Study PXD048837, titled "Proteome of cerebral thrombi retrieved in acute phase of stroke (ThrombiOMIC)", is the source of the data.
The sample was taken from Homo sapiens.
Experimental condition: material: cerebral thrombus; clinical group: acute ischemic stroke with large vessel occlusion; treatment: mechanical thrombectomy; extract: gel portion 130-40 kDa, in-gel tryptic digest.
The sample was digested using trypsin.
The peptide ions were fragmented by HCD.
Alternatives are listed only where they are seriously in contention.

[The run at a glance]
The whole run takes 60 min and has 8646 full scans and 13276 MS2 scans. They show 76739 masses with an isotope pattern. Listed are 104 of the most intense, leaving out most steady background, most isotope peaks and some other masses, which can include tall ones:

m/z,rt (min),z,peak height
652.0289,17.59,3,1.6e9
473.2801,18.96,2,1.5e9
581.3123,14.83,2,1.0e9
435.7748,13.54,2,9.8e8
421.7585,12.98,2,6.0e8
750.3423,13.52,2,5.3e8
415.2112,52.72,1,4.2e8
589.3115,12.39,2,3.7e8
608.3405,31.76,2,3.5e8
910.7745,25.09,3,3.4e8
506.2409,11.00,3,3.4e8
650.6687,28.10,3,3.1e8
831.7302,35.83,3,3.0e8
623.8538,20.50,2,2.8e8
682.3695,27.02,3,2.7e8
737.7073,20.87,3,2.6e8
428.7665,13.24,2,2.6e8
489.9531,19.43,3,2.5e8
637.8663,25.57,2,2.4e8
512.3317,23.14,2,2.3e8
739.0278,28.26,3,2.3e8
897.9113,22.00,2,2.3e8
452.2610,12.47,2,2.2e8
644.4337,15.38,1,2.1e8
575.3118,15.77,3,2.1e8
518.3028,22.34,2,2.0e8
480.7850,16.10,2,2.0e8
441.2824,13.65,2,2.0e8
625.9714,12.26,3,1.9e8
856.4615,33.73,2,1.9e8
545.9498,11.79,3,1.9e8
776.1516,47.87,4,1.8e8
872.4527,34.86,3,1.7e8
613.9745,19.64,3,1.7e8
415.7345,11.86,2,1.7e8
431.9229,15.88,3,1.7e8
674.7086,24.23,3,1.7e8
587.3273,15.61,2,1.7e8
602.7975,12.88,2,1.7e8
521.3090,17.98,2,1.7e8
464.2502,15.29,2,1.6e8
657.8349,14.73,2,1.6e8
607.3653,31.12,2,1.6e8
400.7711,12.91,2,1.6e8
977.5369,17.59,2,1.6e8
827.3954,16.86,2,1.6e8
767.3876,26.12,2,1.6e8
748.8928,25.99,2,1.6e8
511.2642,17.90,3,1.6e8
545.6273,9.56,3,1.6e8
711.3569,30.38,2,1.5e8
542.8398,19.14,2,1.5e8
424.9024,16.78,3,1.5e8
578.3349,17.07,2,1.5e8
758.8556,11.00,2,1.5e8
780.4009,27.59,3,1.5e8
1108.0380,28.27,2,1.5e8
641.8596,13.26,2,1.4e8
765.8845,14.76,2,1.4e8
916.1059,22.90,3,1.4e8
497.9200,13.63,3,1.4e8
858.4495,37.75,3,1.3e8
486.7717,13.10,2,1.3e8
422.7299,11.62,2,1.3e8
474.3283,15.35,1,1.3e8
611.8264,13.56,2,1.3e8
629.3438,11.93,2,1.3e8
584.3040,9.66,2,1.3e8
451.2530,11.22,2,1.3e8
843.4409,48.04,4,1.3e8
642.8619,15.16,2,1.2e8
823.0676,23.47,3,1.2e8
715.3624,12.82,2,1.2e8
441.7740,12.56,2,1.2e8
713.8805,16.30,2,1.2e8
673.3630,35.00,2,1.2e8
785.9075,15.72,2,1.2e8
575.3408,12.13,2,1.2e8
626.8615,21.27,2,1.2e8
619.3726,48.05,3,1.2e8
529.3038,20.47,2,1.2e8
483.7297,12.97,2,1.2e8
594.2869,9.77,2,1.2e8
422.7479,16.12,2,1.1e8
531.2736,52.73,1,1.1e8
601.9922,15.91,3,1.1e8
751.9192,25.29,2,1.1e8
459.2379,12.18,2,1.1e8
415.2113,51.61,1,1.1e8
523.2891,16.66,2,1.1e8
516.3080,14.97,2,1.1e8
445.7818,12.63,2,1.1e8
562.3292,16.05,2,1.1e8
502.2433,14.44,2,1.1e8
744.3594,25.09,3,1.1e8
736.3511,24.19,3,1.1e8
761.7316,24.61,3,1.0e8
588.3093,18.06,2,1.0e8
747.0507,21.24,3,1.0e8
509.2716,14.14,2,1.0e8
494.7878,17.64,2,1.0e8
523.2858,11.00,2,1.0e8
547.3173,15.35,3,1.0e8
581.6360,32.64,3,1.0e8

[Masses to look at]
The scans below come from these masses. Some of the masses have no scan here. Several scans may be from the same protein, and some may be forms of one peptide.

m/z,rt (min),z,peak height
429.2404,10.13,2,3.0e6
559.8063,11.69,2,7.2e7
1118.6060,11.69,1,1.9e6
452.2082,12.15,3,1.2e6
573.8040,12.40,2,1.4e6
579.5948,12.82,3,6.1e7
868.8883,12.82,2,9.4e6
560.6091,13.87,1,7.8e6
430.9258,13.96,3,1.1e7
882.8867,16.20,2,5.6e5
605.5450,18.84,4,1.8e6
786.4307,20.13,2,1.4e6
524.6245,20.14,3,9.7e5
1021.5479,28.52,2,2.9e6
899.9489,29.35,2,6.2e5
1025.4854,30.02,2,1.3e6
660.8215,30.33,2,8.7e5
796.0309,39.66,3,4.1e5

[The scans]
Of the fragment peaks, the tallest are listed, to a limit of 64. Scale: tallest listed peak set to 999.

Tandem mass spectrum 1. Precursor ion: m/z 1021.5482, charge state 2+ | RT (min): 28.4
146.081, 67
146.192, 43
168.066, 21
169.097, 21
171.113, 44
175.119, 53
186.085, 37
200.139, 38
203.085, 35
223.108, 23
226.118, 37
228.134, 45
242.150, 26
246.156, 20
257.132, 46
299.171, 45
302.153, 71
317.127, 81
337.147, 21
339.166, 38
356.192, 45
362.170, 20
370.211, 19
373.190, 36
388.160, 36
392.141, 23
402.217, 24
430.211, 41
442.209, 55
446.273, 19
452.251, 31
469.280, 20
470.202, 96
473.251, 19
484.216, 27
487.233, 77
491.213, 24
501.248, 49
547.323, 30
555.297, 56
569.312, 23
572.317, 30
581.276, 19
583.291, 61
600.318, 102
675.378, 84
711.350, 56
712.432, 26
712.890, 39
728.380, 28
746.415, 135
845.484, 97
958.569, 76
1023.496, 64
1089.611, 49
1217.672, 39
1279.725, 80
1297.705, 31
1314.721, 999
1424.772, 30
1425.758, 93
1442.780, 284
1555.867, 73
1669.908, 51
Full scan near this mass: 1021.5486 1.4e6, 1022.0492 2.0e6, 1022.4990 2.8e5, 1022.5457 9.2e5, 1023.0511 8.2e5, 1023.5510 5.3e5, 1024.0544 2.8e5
Possible peptides:
* VAMANIQPQMLVAGATSIAR (confidence 99%)
From: Vinculin (VCL, P18206)
Identified fragments: {"b2": 171.113, "y1": 175.119, "NI-CO internal": 200.139, "AM internal": 203.085, "QP internal": 226.118, "NI internal": 228.134, "IQ internal": 242.150, "y2": 246.156, "ANI internal": 299.171, "b3": 302.153, "MAN internal": 317.127, "NIQ internal": 356.192, "b4": 373.190, "MANI internal": 430.211, "y4": 446.273, "b5-NH3": 470.202, "b5": 487.233, "y5": 547.323, "PQMLV internal": 569.312, "b6-NH3": 583.291, "b6": 600.318, "y7": 675.378, "b7-NH3": 711.350, "y14-H2O(2+)": 712.890, "b7": 728.380, "y8": 746.415, "y9": 845.484, "y10": 958.569, "y11": 1089.611, "y12": 1217.672, "y13-NH3": 1297.705, "y13": 1314.721, "y14-H2O": 1424.772, "y14-NH3": 1425.758, "y14": 1442.780, "y15": 1555.867, "y16": 1669.908}

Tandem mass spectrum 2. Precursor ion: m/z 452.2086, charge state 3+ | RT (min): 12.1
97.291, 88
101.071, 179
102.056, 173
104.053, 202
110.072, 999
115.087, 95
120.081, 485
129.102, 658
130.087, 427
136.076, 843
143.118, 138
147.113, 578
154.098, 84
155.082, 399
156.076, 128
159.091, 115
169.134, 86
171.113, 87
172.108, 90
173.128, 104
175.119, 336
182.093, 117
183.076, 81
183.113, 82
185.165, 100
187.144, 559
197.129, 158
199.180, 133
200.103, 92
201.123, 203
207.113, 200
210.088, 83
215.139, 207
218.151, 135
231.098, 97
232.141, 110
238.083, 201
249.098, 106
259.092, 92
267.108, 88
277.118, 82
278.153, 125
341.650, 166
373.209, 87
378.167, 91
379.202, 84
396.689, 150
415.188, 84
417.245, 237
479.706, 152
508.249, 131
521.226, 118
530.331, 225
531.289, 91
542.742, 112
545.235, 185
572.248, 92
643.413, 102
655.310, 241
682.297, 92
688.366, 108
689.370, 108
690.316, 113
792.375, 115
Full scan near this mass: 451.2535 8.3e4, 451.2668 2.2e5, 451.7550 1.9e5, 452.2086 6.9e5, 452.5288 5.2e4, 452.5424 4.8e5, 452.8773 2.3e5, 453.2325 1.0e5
Possible peptides:
* QAAYEHFETMK (confidence 99%)
From: Vinculin (VCL, P18206)
Identified fragments: {"a1": 101.071, "imm(E)": 102.056, "imm(M)": 104.053, "imm(H)": 110.072, "imm(F)": 120.081, "y1-H2O": 129.102, "y1-NH3": 130.087, "imm(Y)": 136.076, "y1": 147.113, "a2": 172.108, "b2-H2O": 182.093, "b2-NH3": 183.076, "b2": 200.103, "ET internal": 231.098, "EH-H2O internal": 249.098, "EH internal": 267.108, "FE internal": 277.118, "y2": 278.153, "b6-H2O(2+)": 341.650, "FET internal": 378.167, "y3": 379.202, "y6(2+)": 396.689, "b7-H2O(2+)": 415.188, "b8-H2O(2+)": 479.706, "y4": 508.249, "y8(2+)": 542.742, "b5-H2O": 545.235, "y5": 655.310, "b6-H2O": 682.297, "y6": 792.375}

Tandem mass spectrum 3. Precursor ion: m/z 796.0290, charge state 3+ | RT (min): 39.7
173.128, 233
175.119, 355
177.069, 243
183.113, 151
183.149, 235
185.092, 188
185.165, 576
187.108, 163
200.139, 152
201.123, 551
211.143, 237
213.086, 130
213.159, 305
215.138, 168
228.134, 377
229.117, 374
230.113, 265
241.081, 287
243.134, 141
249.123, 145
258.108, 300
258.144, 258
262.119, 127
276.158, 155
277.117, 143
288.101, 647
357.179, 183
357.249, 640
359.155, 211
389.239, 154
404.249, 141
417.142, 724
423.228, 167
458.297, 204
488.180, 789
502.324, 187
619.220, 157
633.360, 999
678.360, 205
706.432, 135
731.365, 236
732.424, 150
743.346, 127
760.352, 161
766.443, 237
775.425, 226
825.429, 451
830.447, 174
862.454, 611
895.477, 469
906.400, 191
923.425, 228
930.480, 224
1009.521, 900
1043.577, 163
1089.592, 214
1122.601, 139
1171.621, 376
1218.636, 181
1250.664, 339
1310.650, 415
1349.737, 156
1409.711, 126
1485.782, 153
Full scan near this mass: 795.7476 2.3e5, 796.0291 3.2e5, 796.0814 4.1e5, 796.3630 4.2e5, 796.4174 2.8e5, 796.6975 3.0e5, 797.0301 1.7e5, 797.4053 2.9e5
Possible peptides:
* [Formyl]-MQEAMTQEVSDVFSDTTTPIK (confidence 90%)
From: Vinculin (VCL, P18206)
Identified fragments: {"b2": 288.101, "QEV internal": 357.179, "y3": 357.249, "TQE internal": 359.155, "b3": 417.142, "y4": 458.297, "b4": 488.180, "b5": 619.220, "y7": 775.425, "y8": 862.454, "y9": 1009.521, "y12": 1310.650, "y13": 1409.711}

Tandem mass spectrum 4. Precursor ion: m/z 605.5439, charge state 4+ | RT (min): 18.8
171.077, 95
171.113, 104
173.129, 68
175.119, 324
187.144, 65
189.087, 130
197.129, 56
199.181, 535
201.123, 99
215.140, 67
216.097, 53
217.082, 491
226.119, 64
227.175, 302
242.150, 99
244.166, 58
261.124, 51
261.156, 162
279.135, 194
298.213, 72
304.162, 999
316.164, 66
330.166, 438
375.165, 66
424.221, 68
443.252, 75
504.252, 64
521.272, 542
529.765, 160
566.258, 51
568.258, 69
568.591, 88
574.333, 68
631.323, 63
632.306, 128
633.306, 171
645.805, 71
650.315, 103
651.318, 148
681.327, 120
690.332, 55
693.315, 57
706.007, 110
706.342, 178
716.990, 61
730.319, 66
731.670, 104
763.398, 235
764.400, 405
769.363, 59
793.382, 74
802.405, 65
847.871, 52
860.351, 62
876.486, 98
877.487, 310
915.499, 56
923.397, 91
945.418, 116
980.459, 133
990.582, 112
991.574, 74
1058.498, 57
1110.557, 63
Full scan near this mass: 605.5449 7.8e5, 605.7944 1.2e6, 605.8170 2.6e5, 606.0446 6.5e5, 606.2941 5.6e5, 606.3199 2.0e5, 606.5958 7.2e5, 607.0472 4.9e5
Possible peptides:
* LLAVAATAPPDAPNREEVFDER, carrying a calcium ion in place of two protons (+37.947 Da) at an undetermined site (confidence 40%)
From: Vinculin (VCL, P18206), if the peptide is right
Identified fragments: {"y1": 175.119, "a2": 199.181, "b2": 227.175, "AVA internal": 242.150, "b3": 298.213, "y2": 304.162, "y4": 566.258, "y10(2+)": 645.805, "y11(2+)": 681.327, "y20(3+)": 731.670, "y21(3+)": 769.363}

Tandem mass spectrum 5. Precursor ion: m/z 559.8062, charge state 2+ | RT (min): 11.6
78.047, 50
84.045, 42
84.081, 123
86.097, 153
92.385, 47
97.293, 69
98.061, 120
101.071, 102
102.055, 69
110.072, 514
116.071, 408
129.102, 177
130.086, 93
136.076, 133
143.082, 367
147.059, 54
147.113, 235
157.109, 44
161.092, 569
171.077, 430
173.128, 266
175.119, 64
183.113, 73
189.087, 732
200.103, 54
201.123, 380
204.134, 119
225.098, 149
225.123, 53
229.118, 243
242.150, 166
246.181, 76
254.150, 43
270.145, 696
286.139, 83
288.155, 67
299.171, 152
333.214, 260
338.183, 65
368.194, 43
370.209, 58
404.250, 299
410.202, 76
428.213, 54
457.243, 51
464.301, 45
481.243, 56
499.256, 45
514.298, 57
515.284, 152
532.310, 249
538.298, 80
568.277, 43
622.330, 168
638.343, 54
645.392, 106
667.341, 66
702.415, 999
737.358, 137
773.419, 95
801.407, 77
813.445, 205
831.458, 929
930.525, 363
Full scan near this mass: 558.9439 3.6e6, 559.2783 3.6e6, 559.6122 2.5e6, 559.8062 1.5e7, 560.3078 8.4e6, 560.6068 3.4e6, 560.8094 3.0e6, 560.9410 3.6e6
Possible peptides:
* STVEGIQASVK (confidence 99%)
From: Vinculin (VCL, P18206)
Identified fragments: {"imm(E-H2O)": 84.045, "imm(K-NH3)": 84.081, "imm(L/I)": 86.097, "imm(Q)": 101.071, "imm(E)": 102.055, "y1-H2O": 129.102, "y1-NH3": 130.086, "y1": 147.113, "a2": 161.092, "b2-H2O": 171.077, "TV-CO internal": 173.128, "TV-H2O internal": 183.113, "b2": 189.087, "QA internal": 200.103, "TV internal": 201.123, "VE internal": 229.118, "IQ internal": 242.150, "y2": 246.181, "b3-H2O": 270.145, "VEG internal": 286.139, "b3": 288.155, "GIQ internal": 299.171, "y3": 333.214, "GIQA internal": 370.209, "y4": 404.250, "EGIQ internal": 428.213, "y5-H2O": 514.298, "y5-NH3": 515.284, "y5": 532.310, "y6": 645.392, "y7": 702.415, "y8-H2O": 813.445, "y8": 831.458, "y9": 930.525}

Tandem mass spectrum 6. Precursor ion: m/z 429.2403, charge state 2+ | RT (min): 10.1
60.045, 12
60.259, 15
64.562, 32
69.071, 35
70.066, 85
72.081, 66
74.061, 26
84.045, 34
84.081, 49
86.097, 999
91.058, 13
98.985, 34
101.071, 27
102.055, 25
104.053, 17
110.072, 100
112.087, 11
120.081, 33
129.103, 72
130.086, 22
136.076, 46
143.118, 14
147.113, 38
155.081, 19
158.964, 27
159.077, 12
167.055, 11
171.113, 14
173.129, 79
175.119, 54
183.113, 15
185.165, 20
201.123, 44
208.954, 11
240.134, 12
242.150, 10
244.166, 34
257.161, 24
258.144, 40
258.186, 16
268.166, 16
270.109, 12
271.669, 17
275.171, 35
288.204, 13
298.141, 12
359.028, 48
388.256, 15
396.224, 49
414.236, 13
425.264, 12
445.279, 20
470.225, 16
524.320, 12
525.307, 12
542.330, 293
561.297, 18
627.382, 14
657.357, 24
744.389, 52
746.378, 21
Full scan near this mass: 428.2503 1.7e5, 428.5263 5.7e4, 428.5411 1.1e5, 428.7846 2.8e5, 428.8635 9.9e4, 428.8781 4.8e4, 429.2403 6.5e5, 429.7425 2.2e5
Possible peptides:
* ISDPGLQK (confidence 99%)
From: Vinculin (VCL, P18206)
Identified fragments: {"imm(S)": 60.045, "imm(P)": 70.066, "imm(Q-NH3)": 84.045, "imm(K-NH3)": 84.081, "imm(L/I)": 86.097, "imm(Q)": 101.071, "y1-H2O": 129.103, "y1-NH3": 130.086, "GL-CO internal": 143.118, "y1": 147.113, "PG internal": 155.081, "GL internal": 171.113, "a2": 173.129, "b2-H2O": 183.113, "b2": 201.123, "LQ internal": 242.150, "y2-H2O": 257.161, "y2-NH3": 258.144, "PGL internal": 268.166, "DPG internal": 270.109, "y5(2+)": 271.669, "y2": 275.171, "b3-H2O": 298.141, "y3": 388.256, "PGLQ internal": 396.224, "y4": 445.279, "b5": 470.225, "y5-NH3": 525.307, "y5": 542.330, "y6": 657.357, "y7": 744.389}

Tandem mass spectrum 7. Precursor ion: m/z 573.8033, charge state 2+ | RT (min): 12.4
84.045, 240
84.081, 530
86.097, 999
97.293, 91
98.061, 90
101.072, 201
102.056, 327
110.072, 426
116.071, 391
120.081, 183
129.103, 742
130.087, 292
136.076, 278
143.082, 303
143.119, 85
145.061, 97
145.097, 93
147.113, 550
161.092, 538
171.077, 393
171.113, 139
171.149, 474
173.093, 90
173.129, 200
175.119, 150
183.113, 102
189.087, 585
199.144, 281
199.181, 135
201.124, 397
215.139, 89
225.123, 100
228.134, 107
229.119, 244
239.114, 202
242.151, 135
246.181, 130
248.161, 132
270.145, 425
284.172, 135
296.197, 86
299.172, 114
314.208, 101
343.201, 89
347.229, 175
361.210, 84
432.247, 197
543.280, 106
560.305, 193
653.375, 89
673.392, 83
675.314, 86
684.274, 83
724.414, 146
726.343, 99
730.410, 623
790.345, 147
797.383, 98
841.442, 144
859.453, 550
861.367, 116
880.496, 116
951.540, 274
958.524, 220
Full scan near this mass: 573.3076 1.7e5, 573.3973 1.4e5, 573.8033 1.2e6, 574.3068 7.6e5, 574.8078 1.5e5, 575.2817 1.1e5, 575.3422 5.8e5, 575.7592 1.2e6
Against scan 5, the neutral mass is about 27.99 Da heavier. Shared peaks include scan 5's b2, y1 and y2. Shifted by that mass: scan 5's y3 to 361.210, y4 to 432.247, y5 to 560.305, y6 to 673.392, y7 to 730.410.
Possible peptides:
* STVEGIQAS[Formyl]VK (confidence 90%)
From: Vinculin (VCL, P18206)
Identified fragments: {"imm(E-H2O)": 84.045, "imm(K-NH3)": 84.081, "imm(L/I)": 86.097, "imm(Q)": 101.072, "imm(E)": 102.056, "y1-H2O": 129.103, "y1-NH3": 130.087, "GI-CO internal": 143.119, "y1": 147.113, "a2": 161.092, "b2-H2O": 171.077, "GI internal": 171.113, "TV-CO internal": 173.129, "TV-H2O internal": 183.113, "b2": 189.087, "TV internal": 201.124, "VE internal": 229.119, "IQ internal": 242.151, "y2": 246.181, "b3-H2O": 270.145, "GIQ internal": 299.172, "y3-H2O": 343.201, "y3": 361.210, "y4": 432.247, "y5-NH3": 543.280, "y5": 560.305, "y6": 673.392, "y7": 730.410, "y8-H2O": 841.442, "y8": 859.453, "y9": 958.524}

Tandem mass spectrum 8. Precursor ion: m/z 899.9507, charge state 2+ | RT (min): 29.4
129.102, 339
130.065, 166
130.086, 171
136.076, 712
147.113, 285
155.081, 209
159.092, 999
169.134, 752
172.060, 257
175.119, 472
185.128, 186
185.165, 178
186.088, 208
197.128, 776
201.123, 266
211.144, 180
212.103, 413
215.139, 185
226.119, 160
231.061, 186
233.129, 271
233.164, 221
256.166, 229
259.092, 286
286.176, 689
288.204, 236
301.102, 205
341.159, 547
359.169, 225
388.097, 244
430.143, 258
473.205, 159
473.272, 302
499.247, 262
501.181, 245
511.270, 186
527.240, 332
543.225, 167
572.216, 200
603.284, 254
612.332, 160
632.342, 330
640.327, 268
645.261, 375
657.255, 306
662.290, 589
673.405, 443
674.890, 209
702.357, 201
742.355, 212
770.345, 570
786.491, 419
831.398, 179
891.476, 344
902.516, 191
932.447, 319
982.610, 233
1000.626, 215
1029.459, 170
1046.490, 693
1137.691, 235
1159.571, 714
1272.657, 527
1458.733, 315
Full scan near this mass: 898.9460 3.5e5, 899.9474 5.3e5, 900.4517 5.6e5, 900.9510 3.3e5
Possible peptides:
* PGWWLLNTEVGENQR (confidence 99%)
From: Coagulation factor V (F5, P12259)
Identified fragments: {"b2": 155.081, "imm(W)": 159.092, "y1": 175.119, "b3": 341.159, "a4": 499.247, "b4": 527.240, "y5": 603.284, "a5": 612.332, "b5": 640.327, "y6": 702.357, "y7": 831.398, "y8": 932.447, "y9-NH3": 1029.459, "y9": 1046.490, "y10": 1159.571, "y11": 1272.657, "y12": 1458.733}

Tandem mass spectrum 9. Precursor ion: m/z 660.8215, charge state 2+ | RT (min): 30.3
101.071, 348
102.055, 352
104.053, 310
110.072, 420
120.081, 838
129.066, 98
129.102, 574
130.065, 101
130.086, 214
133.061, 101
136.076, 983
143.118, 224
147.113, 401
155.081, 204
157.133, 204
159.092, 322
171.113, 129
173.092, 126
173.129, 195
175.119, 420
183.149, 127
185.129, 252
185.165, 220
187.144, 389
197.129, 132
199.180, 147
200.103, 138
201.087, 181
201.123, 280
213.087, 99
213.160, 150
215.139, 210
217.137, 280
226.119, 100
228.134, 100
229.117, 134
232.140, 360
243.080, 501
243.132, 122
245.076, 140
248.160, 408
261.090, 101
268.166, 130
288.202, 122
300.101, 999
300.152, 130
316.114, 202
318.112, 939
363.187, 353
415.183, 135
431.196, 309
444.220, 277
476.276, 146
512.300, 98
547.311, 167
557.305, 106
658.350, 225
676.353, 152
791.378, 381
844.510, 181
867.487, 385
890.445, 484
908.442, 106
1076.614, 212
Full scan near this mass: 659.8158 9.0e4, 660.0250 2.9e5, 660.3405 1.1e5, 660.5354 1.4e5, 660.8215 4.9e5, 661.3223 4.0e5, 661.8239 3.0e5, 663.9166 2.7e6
Possible peptides:
* [Formyl]-MTGLVDEAIDTK (confidence 80%)
* MT[Formyl]GLVDEAIDTK (confidence 5%)
From: Vinculin (VCL, P18206)
Identified fragments (top candidate): {"imm(E)": 102.055, "imm(M)": 104.053, "y1-H2O": 129.102, "y1-NH3": 130.086, "y1": 147.113, "b2-H2O": 243.080, "y2": 248.160, "b2": 261.090, "b3-H2O": 300.101, "DEA internal": 316.114, "b3": 318.112, "y3": 363.187, "VDEA internal": 415.183, "b4": 431.196, "y4": 476.276, "y5": 547.311, "y6": 676.353, "y7": 791.378, "y8": 890.445}

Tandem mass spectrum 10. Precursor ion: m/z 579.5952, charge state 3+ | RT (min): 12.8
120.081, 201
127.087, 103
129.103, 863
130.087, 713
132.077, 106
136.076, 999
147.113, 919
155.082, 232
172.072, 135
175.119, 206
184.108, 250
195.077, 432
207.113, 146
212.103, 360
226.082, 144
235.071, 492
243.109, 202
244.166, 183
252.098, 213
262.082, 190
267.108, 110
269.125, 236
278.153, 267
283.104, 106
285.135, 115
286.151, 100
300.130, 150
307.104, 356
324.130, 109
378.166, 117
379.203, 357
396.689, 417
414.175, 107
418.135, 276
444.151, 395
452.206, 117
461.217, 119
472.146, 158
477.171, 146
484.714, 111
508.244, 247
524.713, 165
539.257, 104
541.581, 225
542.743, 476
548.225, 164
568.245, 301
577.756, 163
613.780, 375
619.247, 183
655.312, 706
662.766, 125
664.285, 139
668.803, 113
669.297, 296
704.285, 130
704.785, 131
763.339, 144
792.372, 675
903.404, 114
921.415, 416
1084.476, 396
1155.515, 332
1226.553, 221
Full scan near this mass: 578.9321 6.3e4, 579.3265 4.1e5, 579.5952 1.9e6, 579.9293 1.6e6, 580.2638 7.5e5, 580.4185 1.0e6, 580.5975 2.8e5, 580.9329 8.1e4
Against scan 2, this peptide measures about 382.16 Da heavier. Recurring here: scan 2's y1, y2, y3, y4, y5, y6, y6(2+) and y8(2+).
Possible peptides:
* NPGNQAAYEHFETMK (confidence 99%)
From: Vinculin (VCL, P18206)
Identified fragments: {"imm(F)": 120.081, "PG-CO internal": 127.087, "y1-H2O": 129.103, "y1-NH3": 130.087, "imm(Y)": 136.076, "y1": 147.113, "PG internal": 155.082, "GN internal": 172.072, "a2": 184.108, "b2-NH3": 195.077, "b2": 212.103, "NQ internal": 243.109, "b3-NH3": 252.098, "EH internal": 267.108, "b3": 269.125, "y2": 278.153, "HF internal": 285.135, "GNQ internal": 300.130, "FET internal": 378.166, "y3": 379.203, "y6(2+)": 396.689, "EHF internal": 414.175, "y7-H2O(2+)": 452.206, "y4": 508.244, "PGNQAA internal": 539.257, "y14(3+)": 541.581, "y8(2+)": 542.743, "y10(2+)": 613.780, "y5": 655.312, "y11-H2O(2+)": 668.803, "y11-NH3(2+)": 669.297, "y13(2+)": 763.339, "y6": 792.372, "y7-H2O": 903.404, "y7": 921.415, "y8": 1084.476, "y9": 1155.515, "y10": 1226.553}

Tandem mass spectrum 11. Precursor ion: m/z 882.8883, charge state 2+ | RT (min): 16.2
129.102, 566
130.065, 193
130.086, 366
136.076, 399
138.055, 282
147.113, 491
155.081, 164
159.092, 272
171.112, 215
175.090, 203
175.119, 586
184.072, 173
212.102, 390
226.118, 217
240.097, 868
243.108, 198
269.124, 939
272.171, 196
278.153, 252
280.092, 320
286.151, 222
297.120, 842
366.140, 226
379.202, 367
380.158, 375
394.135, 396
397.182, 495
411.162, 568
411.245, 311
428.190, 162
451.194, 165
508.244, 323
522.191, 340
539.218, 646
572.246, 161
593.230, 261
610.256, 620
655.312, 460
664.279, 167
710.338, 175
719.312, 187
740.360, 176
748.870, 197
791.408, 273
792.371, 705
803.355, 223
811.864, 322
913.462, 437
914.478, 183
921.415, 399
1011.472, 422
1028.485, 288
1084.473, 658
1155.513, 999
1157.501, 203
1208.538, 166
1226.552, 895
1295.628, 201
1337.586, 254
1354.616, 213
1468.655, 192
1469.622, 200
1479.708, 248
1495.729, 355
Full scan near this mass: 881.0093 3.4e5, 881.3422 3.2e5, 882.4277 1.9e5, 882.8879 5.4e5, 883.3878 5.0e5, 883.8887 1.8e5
Relative to scan 10, this peptide measures about 28.00 Da heavier. Recurring here: that scan's y3, y4, y5, y6, y7, y8, y9 and y10. Moved by the same mass: that scan's b2 to 240.097, b3 to 297.120.
Possible peptides:
* [Formyl]-NPGNQAAYEHFETMK (confidence 75%)
From: Vinculin (VCL, P18206), if the peptide is right
Identified fragments: {"y1-H2O": 129.102, "y1-NH3": 130.086, "imm(Y)": 136.076, "y1": 147.113, "PG internal": 155.081, "a2": 212.102, "b2": 240.097, "NQ internal": 243.108, "a3": 269.124, "y2": 278.153, "b3-NH3": 280.092, "b3": 297.120, "y3": 379.202, "b4-NH3": 394.135, "PGNQ internal": 397.182, "b4": 411.162, "y4": 508.244, "b5-NH3": 522.191, "b5": 539.218, "b6-NH3": 593.230, "b6": 610.256, "y5": 655.312, "y6": 792.371, "y14-NH3(2+)": 803.355, "y14(2+)": 811.864, "y7": 921.415, "y8": 1084.473, "y9": 1155.513, "y10-H2O": 1208.538, "y10": 1226.552, "y11-NH3": 1337.586, "y11": 1354.616, "y12": 1468.655, "b13-H2O": 1469.622}

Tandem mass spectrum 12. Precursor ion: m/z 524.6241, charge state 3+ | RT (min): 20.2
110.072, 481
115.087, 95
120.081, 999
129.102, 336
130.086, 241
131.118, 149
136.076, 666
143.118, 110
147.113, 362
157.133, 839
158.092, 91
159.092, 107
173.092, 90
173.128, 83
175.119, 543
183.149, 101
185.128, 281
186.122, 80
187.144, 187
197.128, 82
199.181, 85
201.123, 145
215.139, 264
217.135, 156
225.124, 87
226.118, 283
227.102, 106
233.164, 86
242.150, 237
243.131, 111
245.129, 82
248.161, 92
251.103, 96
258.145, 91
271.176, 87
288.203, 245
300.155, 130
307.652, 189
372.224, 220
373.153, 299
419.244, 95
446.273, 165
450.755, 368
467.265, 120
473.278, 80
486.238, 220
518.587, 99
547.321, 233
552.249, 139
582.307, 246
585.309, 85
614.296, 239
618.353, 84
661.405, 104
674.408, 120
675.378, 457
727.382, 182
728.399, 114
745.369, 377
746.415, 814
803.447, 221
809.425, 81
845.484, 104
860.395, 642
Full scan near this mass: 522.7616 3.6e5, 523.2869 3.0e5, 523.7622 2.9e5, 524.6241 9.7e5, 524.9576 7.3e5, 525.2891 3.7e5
Relative to scan 1, the neutral mass is about 470.23 Da lighter. Shared peaks include scan 1's y1, y4, y5, y7, y8 and y9.
Possible peptides:
* IQPQM[Oxidation]LVAGATSIAR (confidence 98%)
From: Vinculin (VCL, P18206)
Identified fragments: {"y1-NH3": 158.092, "y1": 175.119, "b2-NH3": 225.124, "b2": 242.150, "PQM[Oxidation] internal": 373.153, "y4": 446.273, "b4": 467.265, "PQM[Oxidation]L internal": 486.238, "y5": 547.321, "PQM[Oxidation]LV internal": 585.309, "b5": 614.296, "y6": 618.353, "y7": 675.378, "b6": 727.382, "y8-H2O": 728.399, "y8": 746.415, "b7-NH3": 809.425, "y9": 845.484}

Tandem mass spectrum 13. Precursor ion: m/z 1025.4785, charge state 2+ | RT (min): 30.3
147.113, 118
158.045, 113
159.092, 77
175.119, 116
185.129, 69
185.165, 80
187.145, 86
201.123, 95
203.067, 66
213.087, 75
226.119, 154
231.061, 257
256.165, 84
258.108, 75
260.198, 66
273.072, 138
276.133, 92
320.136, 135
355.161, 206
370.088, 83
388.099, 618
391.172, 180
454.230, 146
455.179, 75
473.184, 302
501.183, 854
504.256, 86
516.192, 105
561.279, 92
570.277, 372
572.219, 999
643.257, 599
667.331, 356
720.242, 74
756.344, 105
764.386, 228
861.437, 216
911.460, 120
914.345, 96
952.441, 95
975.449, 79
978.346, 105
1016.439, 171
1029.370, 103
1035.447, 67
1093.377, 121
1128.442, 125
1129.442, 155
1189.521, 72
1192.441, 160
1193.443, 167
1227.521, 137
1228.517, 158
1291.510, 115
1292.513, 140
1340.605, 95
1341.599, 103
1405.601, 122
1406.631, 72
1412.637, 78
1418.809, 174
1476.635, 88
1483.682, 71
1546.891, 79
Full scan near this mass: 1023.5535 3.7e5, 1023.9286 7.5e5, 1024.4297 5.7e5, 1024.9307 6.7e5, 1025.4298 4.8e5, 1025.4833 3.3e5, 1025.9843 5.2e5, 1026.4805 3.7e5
Possible peptides:
* EAFQPQEPDFPPPPPDLE (confidence 60%)
From: Vinculin (VCL, P18206), if the peptide is right
Identified fragments: {"y5": 570.277, "y6": 667.331, "y7": 764.386, "y8": 861.437, "b10": 1189.521}

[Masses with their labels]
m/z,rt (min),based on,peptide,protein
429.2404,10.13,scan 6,ISDPGLQK,VCL
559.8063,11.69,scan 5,STVEGIQASVK,VCL
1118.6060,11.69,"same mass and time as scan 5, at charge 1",STVEGIQASVK,VCL
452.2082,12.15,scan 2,QAAYEHFETMK,VCL
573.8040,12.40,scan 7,STVEGIQAS[Formyl]VK,VCL
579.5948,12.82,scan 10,NPGNQAAYEHFETMK,VCL
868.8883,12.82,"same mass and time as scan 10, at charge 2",NPGNQAAYEHFETMK,VCL
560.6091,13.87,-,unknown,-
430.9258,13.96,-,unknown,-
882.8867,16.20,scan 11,[Formyl]-NPGNQAAYEHFETMK (uncertain),"VCL, if the peptide is right"
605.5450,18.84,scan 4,"LLAVAATAPPDAPNREEVFDER plus a calcium ion in place of two protons (+37.947 Da), site not determined (only a guess)","VCL, if the peptide is right"
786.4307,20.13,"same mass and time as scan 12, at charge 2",IQPQM[Oxidation]LVAGATSIAR,VCL
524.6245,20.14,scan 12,IQPQM[Oxidation]LVAGATSIAR,VCL
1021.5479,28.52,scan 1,VAMANIQPQMLVAGATSIAR,VCL
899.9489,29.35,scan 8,PGWWLLNTEVGENQR,F5
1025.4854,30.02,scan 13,EAFQPQEPDFPPPPPDLE (uncertain),"VCL, if the peptide is right"
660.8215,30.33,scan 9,[Formyl]-MTGLVDEAIDTK (site uncertain),VCL
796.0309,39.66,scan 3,[Formyl]-MQEAMTQEVSDVFSDTTTPIK,VCL

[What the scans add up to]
- Scans 1, 2, 3, 5, 6, 7, 9, 10 and 12: 8 peptides of Vinculin (VCL, P18206). These scans cover residues 587-607, 656-666, 685-699, 709-720, 739-758 and 808-815 of its 1134 residues. Scans 4, 11 and 13 may belong here too.